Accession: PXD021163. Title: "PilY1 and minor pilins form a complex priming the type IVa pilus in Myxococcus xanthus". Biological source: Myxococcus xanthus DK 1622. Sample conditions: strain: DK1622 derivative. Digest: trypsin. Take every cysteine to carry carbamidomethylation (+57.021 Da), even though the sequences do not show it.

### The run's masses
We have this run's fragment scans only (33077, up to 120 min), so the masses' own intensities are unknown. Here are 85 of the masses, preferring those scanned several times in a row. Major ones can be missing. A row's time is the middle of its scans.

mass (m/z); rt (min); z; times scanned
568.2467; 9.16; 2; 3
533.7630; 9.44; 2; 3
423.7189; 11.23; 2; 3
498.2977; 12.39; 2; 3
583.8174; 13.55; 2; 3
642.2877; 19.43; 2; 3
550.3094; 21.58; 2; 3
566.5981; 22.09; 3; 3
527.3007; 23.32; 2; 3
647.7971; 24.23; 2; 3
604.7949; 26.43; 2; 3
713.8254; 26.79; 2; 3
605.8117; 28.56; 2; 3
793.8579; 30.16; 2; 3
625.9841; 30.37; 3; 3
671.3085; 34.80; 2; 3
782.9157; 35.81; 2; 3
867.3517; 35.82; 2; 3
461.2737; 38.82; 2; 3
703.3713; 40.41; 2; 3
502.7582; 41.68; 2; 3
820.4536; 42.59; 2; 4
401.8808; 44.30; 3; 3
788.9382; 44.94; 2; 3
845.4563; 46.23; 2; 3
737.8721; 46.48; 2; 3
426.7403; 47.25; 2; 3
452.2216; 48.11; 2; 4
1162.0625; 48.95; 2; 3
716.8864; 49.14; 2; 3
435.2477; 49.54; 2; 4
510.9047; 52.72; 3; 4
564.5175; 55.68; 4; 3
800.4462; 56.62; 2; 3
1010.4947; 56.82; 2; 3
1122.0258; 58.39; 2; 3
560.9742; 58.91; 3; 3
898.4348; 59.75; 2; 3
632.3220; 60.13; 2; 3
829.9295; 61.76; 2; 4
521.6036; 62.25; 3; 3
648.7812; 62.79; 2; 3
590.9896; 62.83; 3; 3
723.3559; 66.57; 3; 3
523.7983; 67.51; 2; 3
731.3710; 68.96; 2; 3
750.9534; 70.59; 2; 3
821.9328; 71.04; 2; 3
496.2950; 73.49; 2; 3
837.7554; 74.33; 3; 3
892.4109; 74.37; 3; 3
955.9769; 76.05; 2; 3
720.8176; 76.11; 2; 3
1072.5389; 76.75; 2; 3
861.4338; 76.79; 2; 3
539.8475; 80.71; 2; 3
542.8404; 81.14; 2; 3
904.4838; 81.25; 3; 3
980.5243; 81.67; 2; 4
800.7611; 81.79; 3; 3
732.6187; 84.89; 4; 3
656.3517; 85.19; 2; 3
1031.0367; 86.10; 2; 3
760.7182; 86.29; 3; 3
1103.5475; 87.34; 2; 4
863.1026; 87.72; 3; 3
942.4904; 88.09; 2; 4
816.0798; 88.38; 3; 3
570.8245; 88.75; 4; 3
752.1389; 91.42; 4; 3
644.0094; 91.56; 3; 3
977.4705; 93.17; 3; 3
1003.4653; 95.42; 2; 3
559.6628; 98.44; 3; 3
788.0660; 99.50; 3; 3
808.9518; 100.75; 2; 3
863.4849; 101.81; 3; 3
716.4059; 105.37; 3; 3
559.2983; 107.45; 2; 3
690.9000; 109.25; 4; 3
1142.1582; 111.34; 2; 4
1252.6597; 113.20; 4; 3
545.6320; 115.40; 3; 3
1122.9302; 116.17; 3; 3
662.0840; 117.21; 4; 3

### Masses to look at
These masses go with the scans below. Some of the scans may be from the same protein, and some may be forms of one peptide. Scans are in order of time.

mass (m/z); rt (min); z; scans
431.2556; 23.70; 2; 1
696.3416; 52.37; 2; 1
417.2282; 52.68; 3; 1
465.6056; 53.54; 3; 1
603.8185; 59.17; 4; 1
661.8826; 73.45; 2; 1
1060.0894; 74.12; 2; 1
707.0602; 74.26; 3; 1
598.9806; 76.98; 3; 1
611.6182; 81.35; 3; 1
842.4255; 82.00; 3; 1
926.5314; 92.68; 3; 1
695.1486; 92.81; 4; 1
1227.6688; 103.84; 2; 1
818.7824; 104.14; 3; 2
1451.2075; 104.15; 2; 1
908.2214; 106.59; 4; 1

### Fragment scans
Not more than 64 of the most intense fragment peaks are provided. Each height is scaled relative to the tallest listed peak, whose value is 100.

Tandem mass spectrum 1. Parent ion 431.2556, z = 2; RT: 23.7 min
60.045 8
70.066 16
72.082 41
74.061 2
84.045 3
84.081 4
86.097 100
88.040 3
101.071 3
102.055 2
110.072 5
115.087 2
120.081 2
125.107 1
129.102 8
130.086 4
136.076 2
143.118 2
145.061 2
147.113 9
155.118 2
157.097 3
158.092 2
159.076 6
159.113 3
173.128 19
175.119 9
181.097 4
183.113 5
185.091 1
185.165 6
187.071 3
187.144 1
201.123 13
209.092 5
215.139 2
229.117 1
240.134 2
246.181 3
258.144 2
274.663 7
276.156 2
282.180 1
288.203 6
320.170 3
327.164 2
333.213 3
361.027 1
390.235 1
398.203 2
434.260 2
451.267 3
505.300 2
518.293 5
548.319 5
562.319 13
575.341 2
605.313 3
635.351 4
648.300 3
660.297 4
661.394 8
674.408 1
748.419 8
Top hit: LSVGATSVK (prob. 99%)
Protein: Aminotransferase, class I (MXAN_0531, Q1DEX3)
Fragment ions:
60.045	S immonium
72.082	V immonium
74.061	T immonium
84.081	K-NH3 immonium
86.097	L/I immonium
129.102	y1-H2O
130.086	y1-NH3
147.113	y1
157.097	VG internal
173.128	a2
183.113	b2-H2O
201.123	b2
246.181	y2
282.180	b3-H2O
333.213	y3
434.260	y4
505.300	y5
562.319	y6
661.394	y7
748.419	y8

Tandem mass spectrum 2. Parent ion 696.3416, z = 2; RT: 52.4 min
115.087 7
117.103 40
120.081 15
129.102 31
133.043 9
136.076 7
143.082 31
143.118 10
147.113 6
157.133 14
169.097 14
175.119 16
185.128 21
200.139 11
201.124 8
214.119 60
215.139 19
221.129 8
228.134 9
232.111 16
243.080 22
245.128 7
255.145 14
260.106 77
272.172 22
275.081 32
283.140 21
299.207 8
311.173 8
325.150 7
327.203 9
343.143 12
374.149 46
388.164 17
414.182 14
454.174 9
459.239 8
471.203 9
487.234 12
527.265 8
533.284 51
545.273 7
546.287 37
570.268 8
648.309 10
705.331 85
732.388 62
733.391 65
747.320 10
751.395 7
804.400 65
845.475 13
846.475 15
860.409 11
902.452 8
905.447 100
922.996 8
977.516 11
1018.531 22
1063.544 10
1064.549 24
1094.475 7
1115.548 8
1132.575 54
Top hit: VCNLTVGDFNPR (prob. 99%)
Protein: Aminotransferase, class I (MXAN_0531, Q1DEX3)
Fragment ions:
120.081	F immonium
133.043	C(cam) immonium
175.119	y1
200.139	NL-CO internal
201.124	TV internal
215.139	LT internal
228.134	NL internal
232.111	a2
255.145	y2-NH3
260.106	b2
272.172	y2
275.081	CN internal
374.149	b3
388.164	CNL internal
459.239	a4
487.234	b4
533.284	y4
570.268	b5-H2O
648.309	y5
705.331	y6
804.400	y7
905.447	y8
1018.531	y9
1115.548	y10-NH3
1132.575	y10
Probably mixed in: AAALSMIPTSTGAAK, charge 2, m/z 695.37; its peaks: b2 143.082, y1 147.113, b3 214.119, b4 327.203, b6 545.273, y8 732.388, y9 845.475, y11 1063.544

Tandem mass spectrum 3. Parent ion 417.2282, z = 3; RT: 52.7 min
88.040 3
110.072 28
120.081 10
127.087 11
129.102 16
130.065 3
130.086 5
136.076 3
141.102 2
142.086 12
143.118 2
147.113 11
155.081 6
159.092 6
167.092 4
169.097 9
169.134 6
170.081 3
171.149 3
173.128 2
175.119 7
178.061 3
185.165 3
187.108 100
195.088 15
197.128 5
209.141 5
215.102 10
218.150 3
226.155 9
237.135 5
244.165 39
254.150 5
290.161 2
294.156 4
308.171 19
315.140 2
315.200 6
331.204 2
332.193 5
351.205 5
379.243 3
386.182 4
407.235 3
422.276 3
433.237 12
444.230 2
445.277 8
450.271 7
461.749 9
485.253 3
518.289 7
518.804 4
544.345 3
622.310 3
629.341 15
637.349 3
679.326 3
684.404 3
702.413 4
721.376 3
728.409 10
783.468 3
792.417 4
Top hit: DVLGHVGAWAPK (prob. 99%)
Protein: Aminotransferase, class I (MXAN_0531, Q1DEX3)
Fragment ions:
88.040	a1
110.072	H immonium
129.102	y1-H2O
130.086	y1-NH3
141.102	AP-CO internal
147.113	y1
159.092	W immonium
167.092	GH-CO internal
169.097	AP internal
187.108	a2
195.088	GH internal
209.141	HV-CO internal
215.102	b2
226.155	y2-H2O
237.135	HV internal
244.165	y2
294.156	GHV internal
308.171	LGH internal
315.200	y3
386.182	GAWA internal
433.237	y8 2+
461.749	y9 2+
518.289	y10 2+
629.341	y6
728.409	y7

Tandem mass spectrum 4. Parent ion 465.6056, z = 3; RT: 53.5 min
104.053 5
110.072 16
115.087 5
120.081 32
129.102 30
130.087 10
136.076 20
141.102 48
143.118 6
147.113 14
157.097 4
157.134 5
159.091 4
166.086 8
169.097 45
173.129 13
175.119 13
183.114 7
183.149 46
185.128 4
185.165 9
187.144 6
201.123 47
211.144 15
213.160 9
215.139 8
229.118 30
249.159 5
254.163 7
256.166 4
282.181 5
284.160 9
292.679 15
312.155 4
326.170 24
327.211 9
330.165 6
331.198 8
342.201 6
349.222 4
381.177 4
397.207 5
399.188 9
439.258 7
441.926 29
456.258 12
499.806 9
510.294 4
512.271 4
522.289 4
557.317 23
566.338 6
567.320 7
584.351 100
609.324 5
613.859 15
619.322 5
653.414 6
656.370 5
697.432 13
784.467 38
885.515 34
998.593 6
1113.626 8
Top hit: APLDLTSLPRPSK (prob. 99%)
Protein: Aminotransferase, class I (MXAN_0531, Q1DEX3)
Fragment ions:
129.102	y1-H2O
130.087	y1-NH3
141.102	a2
147.113	y1
157.097	y3-H2O 2+
169.097	b2
173.129	SL-CO internal
183.114	SL-H2O internal
183.149	PL-CO internal
187.144	LT-CO internal
201.123	SL internal
211.144	PL internal
215.139	LT internal
229.118	LD internal
254.163	PR internal
282.181	b3
292.679	y5 2+
312.155	DLT-H2O internal
326.170	PLD internal
330.165	DLT internal
331.198	y3
342.201	LDL internal
349.222	y6 2+
397.207	b4
439.258	PLDL internal
441.926	y12 3+
499.806	y9 2+
510.294	b5
557.317	y10 2+
566.338	y5-H2O
567.320	y5-NH3
584.351	y5
613.859	y11 2+
697.432	y6
784.467	y7
885.515	y8
998.593	y9
1113.626	y10

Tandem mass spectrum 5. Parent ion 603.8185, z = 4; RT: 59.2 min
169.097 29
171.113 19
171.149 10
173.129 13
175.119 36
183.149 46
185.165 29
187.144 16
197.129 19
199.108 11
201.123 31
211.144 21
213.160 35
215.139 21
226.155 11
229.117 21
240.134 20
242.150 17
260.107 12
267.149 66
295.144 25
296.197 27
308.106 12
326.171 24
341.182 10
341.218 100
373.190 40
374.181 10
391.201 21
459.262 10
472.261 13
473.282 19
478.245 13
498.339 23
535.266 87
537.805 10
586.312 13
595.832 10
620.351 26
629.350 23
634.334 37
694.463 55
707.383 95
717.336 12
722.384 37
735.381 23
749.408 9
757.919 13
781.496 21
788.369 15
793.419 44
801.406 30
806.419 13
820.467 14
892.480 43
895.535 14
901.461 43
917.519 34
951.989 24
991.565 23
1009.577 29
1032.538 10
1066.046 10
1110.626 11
Compared with scan 4, the neutral mass is about 1017.45 Da heavier. Shared peaks include that scan's b2. Moved by the same mass, divided by the ion's charge: scan 4's y5 2+ to 801.406 (y15 2+ here), y10 2+ to 1066.046 (y20 2+ here).
Top hit: APLDLTSLPRPSKDDATVGTMAR (prob. 99%)
Protein: Aminotransferase, class I (MXAN_0531, Q1DEX3)
Fragment ions:
169.097	b2
175.119	y1
326.171	PLD internal
478.245	y4
535.266	y5
634.334	y6
735.381	y7
801.406	y15 2+
806.419	y8
901.461	y17 2+
951.989	y18 2+
1066.046	y20 2+

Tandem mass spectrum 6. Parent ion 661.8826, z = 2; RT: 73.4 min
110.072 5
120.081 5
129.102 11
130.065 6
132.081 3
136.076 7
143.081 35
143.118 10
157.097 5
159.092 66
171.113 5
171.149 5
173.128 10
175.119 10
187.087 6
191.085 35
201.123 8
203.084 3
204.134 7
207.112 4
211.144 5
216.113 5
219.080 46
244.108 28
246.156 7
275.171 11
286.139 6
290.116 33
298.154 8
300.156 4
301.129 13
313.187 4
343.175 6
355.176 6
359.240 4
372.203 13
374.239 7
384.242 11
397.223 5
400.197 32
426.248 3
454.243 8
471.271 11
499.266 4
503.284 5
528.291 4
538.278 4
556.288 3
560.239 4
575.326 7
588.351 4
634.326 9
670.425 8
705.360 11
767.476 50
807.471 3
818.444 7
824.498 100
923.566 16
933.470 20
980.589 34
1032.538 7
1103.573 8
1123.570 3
Top hit: VGWGVGPPTIIAR (prob. 99%)
Protein: Aminotransferase, class I (MXAN_0531, Q1DEX3)
Fragment ions:
129.102	a2
157.097	b2
159.092	W immonium
175.119	y1
216.113	GW-CO internal
244.108	GW internal
246.156	y2
301.129	GWG internal
343.175	b3
359.240	y3
372.203	a4
384.242	y7 2+
400.197	b4
471.271	a5
499.266	b5
528.291	a6
538.278	b6-H2O
556.288	b6
575.326	y11-NH3 2+
670.425	y6
767.476	y7
807.471	y8-NH3
824.498	y8
923.566	y9
980.589	y10
Probably mixed in: SMAVDLAMEVAGK, charge 2, m/z 661.33; its peaks: y2 204.134, b2 219.080, y3 275.171, b3 290.116, y4 374.239, y5 503.284, y6 634.326, y7 705.360, y8 818.444, y9 933.470, y10 1032.538, y11 1103.573

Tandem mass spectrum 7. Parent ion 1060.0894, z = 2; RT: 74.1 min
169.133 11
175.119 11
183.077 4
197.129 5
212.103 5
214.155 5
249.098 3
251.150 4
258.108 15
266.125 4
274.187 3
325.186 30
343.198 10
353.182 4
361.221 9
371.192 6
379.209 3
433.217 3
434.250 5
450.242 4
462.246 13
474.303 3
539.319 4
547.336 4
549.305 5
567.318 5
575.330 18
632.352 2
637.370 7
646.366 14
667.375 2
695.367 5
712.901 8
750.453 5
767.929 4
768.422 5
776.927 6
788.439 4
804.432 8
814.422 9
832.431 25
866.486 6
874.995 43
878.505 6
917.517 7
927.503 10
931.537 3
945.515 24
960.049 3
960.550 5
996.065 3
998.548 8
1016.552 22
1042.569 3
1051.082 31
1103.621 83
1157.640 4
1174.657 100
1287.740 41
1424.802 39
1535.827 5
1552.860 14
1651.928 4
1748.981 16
Top hit: EAGLPVQHIAPQGAIYLSVR (prob. 99%)
Protein: Aminotransferase, class I (MXAN_0531, Q1DEX3)
Fragment ions:
169.133	PV-CO internal
175.119	y1
183.077	b2-H2O
197.129	PV internal
251.150	HI internal
258.108	b3
266.125	QH internal
274.187	y2
325.186	PVQ internal
343.198	a4
353.182	b4-H2O
361.221	y3
371.192	b4
379.209	QHI internal
462.246	PVQH internal
474.303	y4
539.319	a6
549.305	b6-H2O
567.318	b6
575.330	PVQHI internal
637.370	y5
646.366	PVQHIA internal
667.375	a7
695.367	b7
712.901	y13 2+
750.453	y6
767.929	y14-H2O 2+
768.422	y14-NH3 2+
776.927	y14 2+
804.432	a8
814.422	b8-H2O
832.431	b8
866.486	y16-NH3 2+
874.995	y16 2+
878.505	y8
917.517	a9
927.503	b9-H2O
931.537	y17 2+
945.515	b9
960.049	y18 2+
960.550	y18 2+ iso1
998.548	b10-H2O
1016.552	b10
1051.082	precursor-H2O 2+
1103.621	y10
1157.640	y11-NH3
1174.657	y11
1287.740	y12
1424.802	y13
1535.827	y14-NH3
1552.860	y14
1651.928	y15
1748.981	y16

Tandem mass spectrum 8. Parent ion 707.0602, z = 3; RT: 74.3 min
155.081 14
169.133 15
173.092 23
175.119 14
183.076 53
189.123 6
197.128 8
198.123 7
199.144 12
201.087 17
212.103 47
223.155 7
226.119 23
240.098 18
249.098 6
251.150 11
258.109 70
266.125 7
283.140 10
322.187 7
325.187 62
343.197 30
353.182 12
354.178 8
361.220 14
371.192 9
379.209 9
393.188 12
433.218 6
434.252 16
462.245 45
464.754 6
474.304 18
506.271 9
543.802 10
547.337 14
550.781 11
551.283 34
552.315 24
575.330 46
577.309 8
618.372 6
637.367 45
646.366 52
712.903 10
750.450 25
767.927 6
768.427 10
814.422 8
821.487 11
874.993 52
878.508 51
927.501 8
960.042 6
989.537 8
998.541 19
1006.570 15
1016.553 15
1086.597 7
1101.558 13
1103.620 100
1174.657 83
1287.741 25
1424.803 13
The same neutral mass as scan 7, at another charge and at about the same time. Recurring here: that scan's y8, y10, y11, y12, y13, y13 2+, y16 2+ and y18 2+.
Top hit: EAGLPVQHIAPQGAIYLSVR (prob. 99%)
Protein: Aminotransferase, class I (MXAN_0531, Q1DEX3)
Fragment ions:
169.133	PV-CO internal
173.092	a2
175.119	y1
183.076	b2-H2O
197.128	PV internal
198.123	PQ-CO internal
201.087	b2
223.155	HI-CO internal
226.119	PQ internal
240.098	b3-H2O
251.150	HI internal
258.109	b3
266.125	QH internal
283.140	PQG internal
322.187	HIA internal
325.187	PVQ internal
343.197	a4
353.182	b4-H2O
354.178	APQG internal
361.220	y3
371.192	b4
379.209	QHI internal
462.245	PVQH internal
474.304	y4
543.802	y10-NH3 2+
552.315	y10 2+
575.330	PVQHI internal
637.367	y5
646.366	PVQHIA internal
712.903	y13 2+
750.450	y6
767.927	y14-H2O 2+
768.427	y14-NH3 2+
814.422	b8-H2O
821.487	y7
874.993	y16 2+
878.508	y8
927.501	b9-H2O
960.042	y18 2+
989.537	y9-NH3
998.541	b10-H2O
1006.570	y9
1016.553	b10
1086.597	y10-NH3
1103.620	y10
1174.657	y11
1287.741	y12
1424.803	y13

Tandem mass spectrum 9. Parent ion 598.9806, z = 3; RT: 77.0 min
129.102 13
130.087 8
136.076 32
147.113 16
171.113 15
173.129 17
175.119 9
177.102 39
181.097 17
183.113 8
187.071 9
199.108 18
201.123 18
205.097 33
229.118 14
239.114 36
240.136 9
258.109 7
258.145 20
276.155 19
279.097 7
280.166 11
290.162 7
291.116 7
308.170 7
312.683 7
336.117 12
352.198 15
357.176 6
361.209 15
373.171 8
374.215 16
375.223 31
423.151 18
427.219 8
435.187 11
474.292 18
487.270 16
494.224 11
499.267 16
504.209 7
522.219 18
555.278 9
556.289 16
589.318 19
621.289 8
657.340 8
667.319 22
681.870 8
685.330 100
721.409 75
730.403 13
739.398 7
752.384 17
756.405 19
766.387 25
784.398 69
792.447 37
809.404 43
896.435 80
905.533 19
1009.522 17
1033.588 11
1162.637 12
Top hit: GFMPTVEQLAPHLGAAR (prob. 99%)
Protein: Aminotransferase, class I (MXAN_0531, Q1DEX3)
Fragment ions:
175.119	y1
177.102	a2
205.097	b2
308.170	HLG internal
312.683	y6 2+
357.176	VEQ internal
361.209	y7 2+
374.215	y4
427.219	PTVE internal
487.270	y14 3+
555.278	PTVEQ internal
721.409	y7
730.403	y14 2+
766.387	b15-H2O 2+
792.447	y8
905.533	y9
1033.588	y10
1162.637	y11
Probably mixed in: HTIFGEVLSGYDVVEK, charge 3, m/z 598.31; its peaks: y1 147.113, b2 239.114, y2 276.155, b3 352.198, y3 375.223, y4 474.292, b4 499.267, b5 556.289, y5 589.318, b6 685.330, y6 752.384, b7 784.398, y7 809.404, y8 896.435, y9 1009.522

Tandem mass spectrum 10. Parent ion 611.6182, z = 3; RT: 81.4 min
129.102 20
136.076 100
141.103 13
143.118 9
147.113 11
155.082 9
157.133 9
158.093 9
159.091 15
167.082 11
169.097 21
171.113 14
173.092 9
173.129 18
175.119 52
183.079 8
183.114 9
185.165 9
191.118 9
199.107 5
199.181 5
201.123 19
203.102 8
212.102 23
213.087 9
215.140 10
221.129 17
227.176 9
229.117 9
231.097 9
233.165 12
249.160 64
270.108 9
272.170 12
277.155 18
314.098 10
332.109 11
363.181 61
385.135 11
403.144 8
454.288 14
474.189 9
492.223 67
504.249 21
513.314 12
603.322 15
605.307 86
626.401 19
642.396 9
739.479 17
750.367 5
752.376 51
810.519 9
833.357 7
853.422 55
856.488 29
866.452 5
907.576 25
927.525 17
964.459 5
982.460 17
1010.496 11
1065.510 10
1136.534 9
Top hit: YLDDTAATETFLEGMR (prob. 99%)
Protein: Aminotransferase, class I (MXAN_0531, Q1DEX3)
Fragment ions:
136.076	Y immonium
155.082	TA-H2O internal
158.093	y1-NH3
173.092	TA internal
175.119	y1
201.123	LD-CO internal
203.102	TE-CO internal
213.087	TE-H2O internal
229.117	LD internal
231.097	TE internal
249.160	a2
277.155	b2
314.098	DDT-H2O internal
332.109	DDT internal
363.181	y3
403.144	DDTA internal
492.223	y4
605.307	y5
752.376	y6
853.422	y7
964.459	y8-H2O
982.460	y8
1065.510	y9-H2O
1136.534	y10-H2O
Probably mixed in: RLVVSSVDAPALLQLPR, charge 3, m/z 612.03; its peaks: y2 272.170, y4 513.314, y5 626.401, b6 642.396, y6 739.479, y7 810.519, b8 856.488, y8 907.576, b9 927.525

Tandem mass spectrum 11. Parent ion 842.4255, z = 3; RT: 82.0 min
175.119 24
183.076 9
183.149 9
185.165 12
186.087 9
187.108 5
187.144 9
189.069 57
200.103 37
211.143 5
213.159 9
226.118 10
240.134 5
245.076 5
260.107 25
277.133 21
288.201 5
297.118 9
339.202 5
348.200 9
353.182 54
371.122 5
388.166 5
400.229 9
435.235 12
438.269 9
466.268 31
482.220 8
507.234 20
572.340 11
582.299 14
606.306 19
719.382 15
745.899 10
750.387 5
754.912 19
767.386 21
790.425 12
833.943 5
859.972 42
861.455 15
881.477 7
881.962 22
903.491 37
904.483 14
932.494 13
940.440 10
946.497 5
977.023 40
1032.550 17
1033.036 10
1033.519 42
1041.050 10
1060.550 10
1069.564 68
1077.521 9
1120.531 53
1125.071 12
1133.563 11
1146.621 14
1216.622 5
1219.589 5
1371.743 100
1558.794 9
Top hit: GMAQGQFSPLHPQITAAAIVGMGSR (prob. 90%)
Protein: Transcriptional regulator, TetR family (MXAN_7316, Q1CVZ4)
Fragment ions:
175.119	y1
183.149	PL-CO internal
185.165	IV-CO internal
186.087	QG internal
189.069	b2
200.103	AQ internal
211.143	PL internal
213.159	IV internal
226.118	PQ internal
260.107	b3
339.202	PQI internal
388.166	b4
435.235	SPLH internal
507.234	y5
606.306	y6
719.382	y7
745.899	y15-H2O 2+
754.912	y15 2+
790.425	y8
859.972	y17 2+
861.455	y9
903.491	y18 2+
932.494	y10
977.023	y19 2+
1032.550	y20-NH3 2+
1041.050	y20 2+
1060.550	y21-H2O 2+
1069.564	y21 2+
1125.071	y22-NH3 2+
1146.621	y12
1371.743	y14

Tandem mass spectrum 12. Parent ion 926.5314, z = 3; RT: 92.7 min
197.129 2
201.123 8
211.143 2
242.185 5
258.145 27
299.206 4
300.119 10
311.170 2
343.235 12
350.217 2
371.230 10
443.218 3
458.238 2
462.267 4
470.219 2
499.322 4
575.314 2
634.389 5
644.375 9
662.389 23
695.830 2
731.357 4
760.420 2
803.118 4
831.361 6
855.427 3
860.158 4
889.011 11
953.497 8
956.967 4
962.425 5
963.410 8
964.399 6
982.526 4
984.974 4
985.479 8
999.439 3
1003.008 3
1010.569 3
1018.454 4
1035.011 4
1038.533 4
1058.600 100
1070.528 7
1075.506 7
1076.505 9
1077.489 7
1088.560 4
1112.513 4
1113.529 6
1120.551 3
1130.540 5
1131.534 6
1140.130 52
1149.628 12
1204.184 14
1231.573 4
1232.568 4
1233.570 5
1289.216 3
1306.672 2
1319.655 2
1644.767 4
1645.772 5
Top hit: SLGLKYPLEGIVIAGGARPIIYGTYR (prob. 90%)
Protein: Aminotransferase, class I (MXAN_0531, Q1DEX3)
Fragment ions:
201.123	b2
211.143	PL internal
242.185	LK internal
258.145	b3
299.206	GLK internal
343.235	a4
371.230	b4
462.267	GLKY internal
499.322	b5
634.389	a6
644.375	b6-H2O
662.389	b6
889.011	y17 2+
982.526	y8
1058.600	b10
1140.130	y21 2+
1204.184	y22 2+
1289.216	y24 2+
1306.672	y12-NH3

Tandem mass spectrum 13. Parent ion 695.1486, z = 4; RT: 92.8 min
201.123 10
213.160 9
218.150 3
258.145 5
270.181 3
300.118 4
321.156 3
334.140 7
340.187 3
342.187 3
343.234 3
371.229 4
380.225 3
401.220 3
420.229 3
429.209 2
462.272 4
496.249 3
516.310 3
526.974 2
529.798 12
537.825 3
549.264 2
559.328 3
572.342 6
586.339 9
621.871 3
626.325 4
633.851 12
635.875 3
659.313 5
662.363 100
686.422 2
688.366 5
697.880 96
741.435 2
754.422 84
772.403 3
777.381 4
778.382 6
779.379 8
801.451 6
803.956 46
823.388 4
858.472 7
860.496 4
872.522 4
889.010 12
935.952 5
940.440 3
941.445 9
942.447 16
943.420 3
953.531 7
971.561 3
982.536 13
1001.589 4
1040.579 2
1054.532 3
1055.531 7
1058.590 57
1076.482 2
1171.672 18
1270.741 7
The same neutral mass as scan 12, in a different charge state and at about the same time. Recurring here: that scan's b2, b3, b4, b10, y8 and y17 2+.
Top hit: SLGLKYPLEGIVIAGGARPIIYGTYR (prob. 99%)
Protein: Aminotransferase, class I (MXAN_0531, Q1DEX3)
Fragment ions:
201.123	b2
213.160	IV internal
258.145	b3
270.181	GIV internal
321.156	y2-NH3
340.187	PLE internal
342.187	GGAR internal
343.234	a4
371.229	b4
380.225	b7 2+
462.272	GLKY internal
496.249	y4
529.798	b10 2+
586.339	b11 2+
633.851	y11 2+
635.875	b12 2+
659.313	y5
662.363	y12 2+
697.880	y13 2+
741.435	b7-H2O
754.422	y14 2+
772.403	y6
803.956	y15 2+
860.496	y16 2+
872.522	b8
889.010	y17 2+
953.531	y18 2+
982.536	y8
1040.579	b10-H2O
1058.590	b10
1171.672	b11
1270.741	b12

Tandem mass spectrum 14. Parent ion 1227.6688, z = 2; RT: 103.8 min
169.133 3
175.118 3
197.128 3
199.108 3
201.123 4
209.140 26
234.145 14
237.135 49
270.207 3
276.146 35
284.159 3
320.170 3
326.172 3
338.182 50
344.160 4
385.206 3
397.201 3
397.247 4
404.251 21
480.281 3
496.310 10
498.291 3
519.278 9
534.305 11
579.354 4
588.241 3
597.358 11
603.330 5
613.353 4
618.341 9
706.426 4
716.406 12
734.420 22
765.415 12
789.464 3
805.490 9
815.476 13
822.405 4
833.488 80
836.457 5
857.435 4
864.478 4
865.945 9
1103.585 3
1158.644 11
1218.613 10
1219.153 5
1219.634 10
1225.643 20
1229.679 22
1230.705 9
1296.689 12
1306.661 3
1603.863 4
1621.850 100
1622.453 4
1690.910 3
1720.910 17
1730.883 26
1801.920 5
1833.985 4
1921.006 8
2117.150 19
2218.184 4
Top hit: HVTPVSLVPEVAPYTVFVDGISK (prob. 99%)
Protein: Aminotransferase, class I (MXAN_0531, Q1DEX3)
Fragment ions:
169.133	PV-CO internal
197.128	PV internal
199.108	TP internal
201.123	VT internal
209.140	a2
234.145	y2
237.135	b2
284.159	PVS internal
320.170	b3-H2O
326.172	VPE internal
338.182	b3
385.206	TPVS internal
397.247	VTPV internal
404.251	y4
496.310	PVSLV internal
519.278	y5
534.305	b5
603.330	b6-H2O
618.341	y6
706.426	a7
716.406	b7-H2O
734.420	b7
765.415	y7
805.490	a8
815.476	b8-H2O
833.488	b8
836.457	b16-H2O 2+
864.478	y8
1158.644	b11
1219.153	precursor-NH3 2+
1225.643	y11
1229.679	b12
1296.689	y12
1603.863	y15-H2O
1621.850	y15
1720.910	y16
1833.985	y17
1921.006	y18
2117.150	y20
2218.184	y21

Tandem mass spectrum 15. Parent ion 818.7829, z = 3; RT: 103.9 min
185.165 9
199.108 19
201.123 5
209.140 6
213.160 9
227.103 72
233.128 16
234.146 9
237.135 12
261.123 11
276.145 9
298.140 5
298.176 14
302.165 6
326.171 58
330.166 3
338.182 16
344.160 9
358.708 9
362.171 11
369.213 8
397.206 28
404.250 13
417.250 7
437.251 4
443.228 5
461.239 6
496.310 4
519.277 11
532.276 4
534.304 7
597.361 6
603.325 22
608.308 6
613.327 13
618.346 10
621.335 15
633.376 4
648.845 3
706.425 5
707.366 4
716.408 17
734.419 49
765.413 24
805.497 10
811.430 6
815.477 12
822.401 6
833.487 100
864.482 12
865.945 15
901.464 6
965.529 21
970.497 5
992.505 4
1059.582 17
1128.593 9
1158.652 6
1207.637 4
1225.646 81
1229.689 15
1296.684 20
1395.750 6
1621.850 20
Same neutral mass as scan 14, in a different charge state and at about the same time. The peaks in common include that scan's y4, y5, y6, y7, y8, y11, y12 and y15.
Top hit: HVTPVSLVPEVAPYTVFVDGISK (prob. 99%)
Protein: Aminotransferase, class I (MXAN_0531, Q1DEX3)
Fragment ions:
185.165	LV-CO internal
199.108	TP internal
201.123	VT internal
209.140	a2
213.160	LV internal
227.103	PE internal
233.128	PY-CO internal
234.146	y2
237.135	b2
261.123	PY internal
298.176	VTP internal
302.165	b6-H2O 2+
326.171	VPE internal
338.182	b3
344.160	PYT-H2O internal
358.708	b7-H2O 2+
362.171	PYT internal
397.206	PEVA internal
404.250	y4
417.250	b8 2+
461.239	PYTV internal
496.310	PVSLV internal
519.277	y5
534.304	b5
603.325	b6-H2O
608.308	PYTVF internal
613.327	y11 2+
618.346	y6
621.335	b6
648.845	y12 2+
706.425	a7
716.408	b7-H2O
734.419	b7
765.413	y7
805.497	a8
811.430	y15 2+
815.477	b8-H2O
833.487	b8
864.482	y8
965.529	y9
1059.582	b10
1128.593	y10
1158.652	b11
1207.637	y11-H2O
1225.646	y11
1229.689	b12
1296.684	y12
1395.750	y13
1621.850	y15

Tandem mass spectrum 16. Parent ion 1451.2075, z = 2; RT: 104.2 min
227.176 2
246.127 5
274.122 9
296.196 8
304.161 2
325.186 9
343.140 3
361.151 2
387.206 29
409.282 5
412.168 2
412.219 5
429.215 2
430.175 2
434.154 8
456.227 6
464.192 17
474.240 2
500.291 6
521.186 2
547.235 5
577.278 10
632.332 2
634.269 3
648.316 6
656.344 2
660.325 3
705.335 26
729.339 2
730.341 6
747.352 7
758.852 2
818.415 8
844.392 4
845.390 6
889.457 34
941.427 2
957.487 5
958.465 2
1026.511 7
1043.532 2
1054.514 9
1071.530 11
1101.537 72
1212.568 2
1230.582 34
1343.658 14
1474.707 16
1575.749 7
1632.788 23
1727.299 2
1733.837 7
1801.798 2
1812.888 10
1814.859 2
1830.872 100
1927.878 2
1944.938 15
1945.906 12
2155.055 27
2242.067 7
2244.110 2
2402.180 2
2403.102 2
Top hit: LLCLCSPLNPTGTMIEPDALGAICER (prob. 99%)
Protein: Aminotransferase, class I (MXAN_0531, Q1DEX3)
Fragment ions:
227.176	b2
246.127	LC-CO internal
274.122	LC internal
304.161	y2
325.186	PLN internal
387.206	b3
412.219	SPLN internal
434.154	CLC internal
464.192	y3
500.291	b4
521.186	CLCS internal
547.235	LCLC internal
577.278	y4
648.316	y5
660.325	b5
705.335	y6
729.339	b6-H2O
747.352	b6
818.415	y7
889.457	y8
957.487	b8
1043.532	a9
1054.514	b9-NH3
1071.530	b9
1101.537	y10
1212.568	y11-H2O
1230.582	y11
1343.658	y12
1474.707	y13
1575.749	y14
1632.788	y15
1733.837	y16
1812.888	y17-H2O
1830.872	y17
1927.878	y18-NH3
1944.938	y18
2155.055	y20
2242.067	y21

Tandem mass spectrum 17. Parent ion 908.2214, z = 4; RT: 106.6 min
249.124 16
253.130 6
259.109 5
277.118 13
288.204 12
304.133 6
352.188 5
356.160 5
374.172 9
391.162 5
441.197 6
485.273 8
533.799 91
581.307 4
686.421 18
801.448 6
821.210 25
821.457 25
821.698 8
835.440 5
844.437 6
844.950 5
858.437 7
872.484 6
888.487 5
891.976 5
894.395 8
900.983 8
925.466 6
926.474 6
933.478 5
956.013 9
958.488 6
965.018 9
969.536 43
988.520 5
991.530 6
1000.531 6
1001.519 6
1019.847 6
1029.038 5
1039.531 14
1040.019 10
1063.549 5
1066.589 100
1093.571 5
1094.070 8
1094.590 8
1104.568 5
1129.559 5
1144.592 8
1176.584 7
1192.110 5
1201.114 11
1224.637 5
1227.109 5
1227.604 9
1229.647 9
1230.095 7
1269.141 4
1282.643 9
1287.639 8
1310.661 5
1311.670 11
Top hit: EFPIPDPLREHITAALQAGETNYPPADGVLELR (prob. 90%)
Protein: Aminotransferase, class I (MXAN_0531, Q1DEX3)
Fragment ions:
249.124	a2
259.109	b2-H2O
277.118	b2
288.204	y2
356.160	b3-H2O
374.172	b3
485.273	y9 2+
533.799	y10 2+
686.421	y6
801.448	y7
835.440	b15-H2O 2+
844.437	b15 2+
872.484	y8
891.976	b16-H2O 2+
900.983	b16 2+
956.013	b17-H2O 2+
965.018	b17 2+
969.536	y9
991.530	b18-H2O 2+
1000.531	b18 2+
1029.038	b19 2+
1066.589	y10
1093.571	b20 2+
1094.070	b20 2+ iso1
1192.110	b22-H2O 2+
1201.114	b22 2+
1229.647	y11
1282.643	b23 2+

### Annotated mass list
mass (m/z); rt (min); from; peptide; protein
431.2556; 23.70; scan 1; LSVGATSVK; Aminotransferase, class I (Q1DEX3)
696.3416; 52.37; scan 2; VCNLTVGDFNPR; Aminotransferase, class I (Q1DEX3)
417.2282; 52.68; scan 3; DVLGHVGAWAPK; Aminotransferase, class I (Q1DEX3)
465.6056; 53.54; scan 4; APLDLTSLPRPSK; Aminotransferase, class I (Q1DEX3)
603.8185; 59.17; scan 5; APLDLTSLPRPSKDDATVGTMAR; Aminotransferase, class I (Q1DEX3)
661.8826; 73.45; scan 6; VGWGVGPPTIIAR; Aminotransferase, class I (Q1DEX3)
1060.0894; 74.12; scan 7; EAGLPVQHIAPQGAIYLSVR; Aminotransferase, class I (Q1DEX3)
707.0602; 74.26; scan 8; EAGLPVQHIAPQGAIYLSVR; Aminotransferase, class I (Q1DEX3)
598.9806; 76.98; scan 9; GFMPTVEQLAPHLGAAR; Aminotransferase, class I (Q1DEX3)
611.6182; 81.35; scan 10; YLDDTAATETFLEGMR; Aminotransferase, class I (Q1DEX3)
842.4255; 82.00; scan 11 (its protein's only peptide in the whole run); GMAQGQFSPLHPQITAAAIVGMGSR; Transcriptional regulator, TetR family (Q1CVZ4) (rests on one peptide)
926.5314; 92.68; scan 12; SLGLKYPLEGIVIAGGARPIIYGTYR; Aminotransferase, class I (Q1DEX3)
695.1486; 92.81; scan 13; SLGLKYPLEGIVIAGGARPIIYGTYR; Aminotransferase, class I (Q1DEX3)
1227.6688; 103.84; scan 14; HVTPVSLVPEVAPYTVFVDGISK; Aminotransferase, class I (Q1DEX3)
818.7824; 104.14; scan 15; HVTPVSLVPEVAPYTVFVDGISK; Aminotransferase, class I (Q1DEX3)
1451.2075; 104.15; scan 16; LLCLCSPLNPTGTMIEPDALGAICER; Aminotransferase, class I (Q1DEX3)
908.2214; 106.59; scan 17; EFPIPDPLREHITAALQAGETNYPPADGVLELR; Aminotransferase, class I (Q1DEX3)

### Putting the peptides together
- Scans 1, 2, 3, 4, 5, 6, 7, 8, 9, 10, 12, 13, 14, 15, 16 and 17: 13 peptides of Aminotransferase, class I (MXAN_0531, Q1DEX3). These scans cover residues 2-24, 48-92, 102-127, 166-208, 242-264, 273-285, 288-299, 308-323, 342-361 and 405-413 of its 434 residues.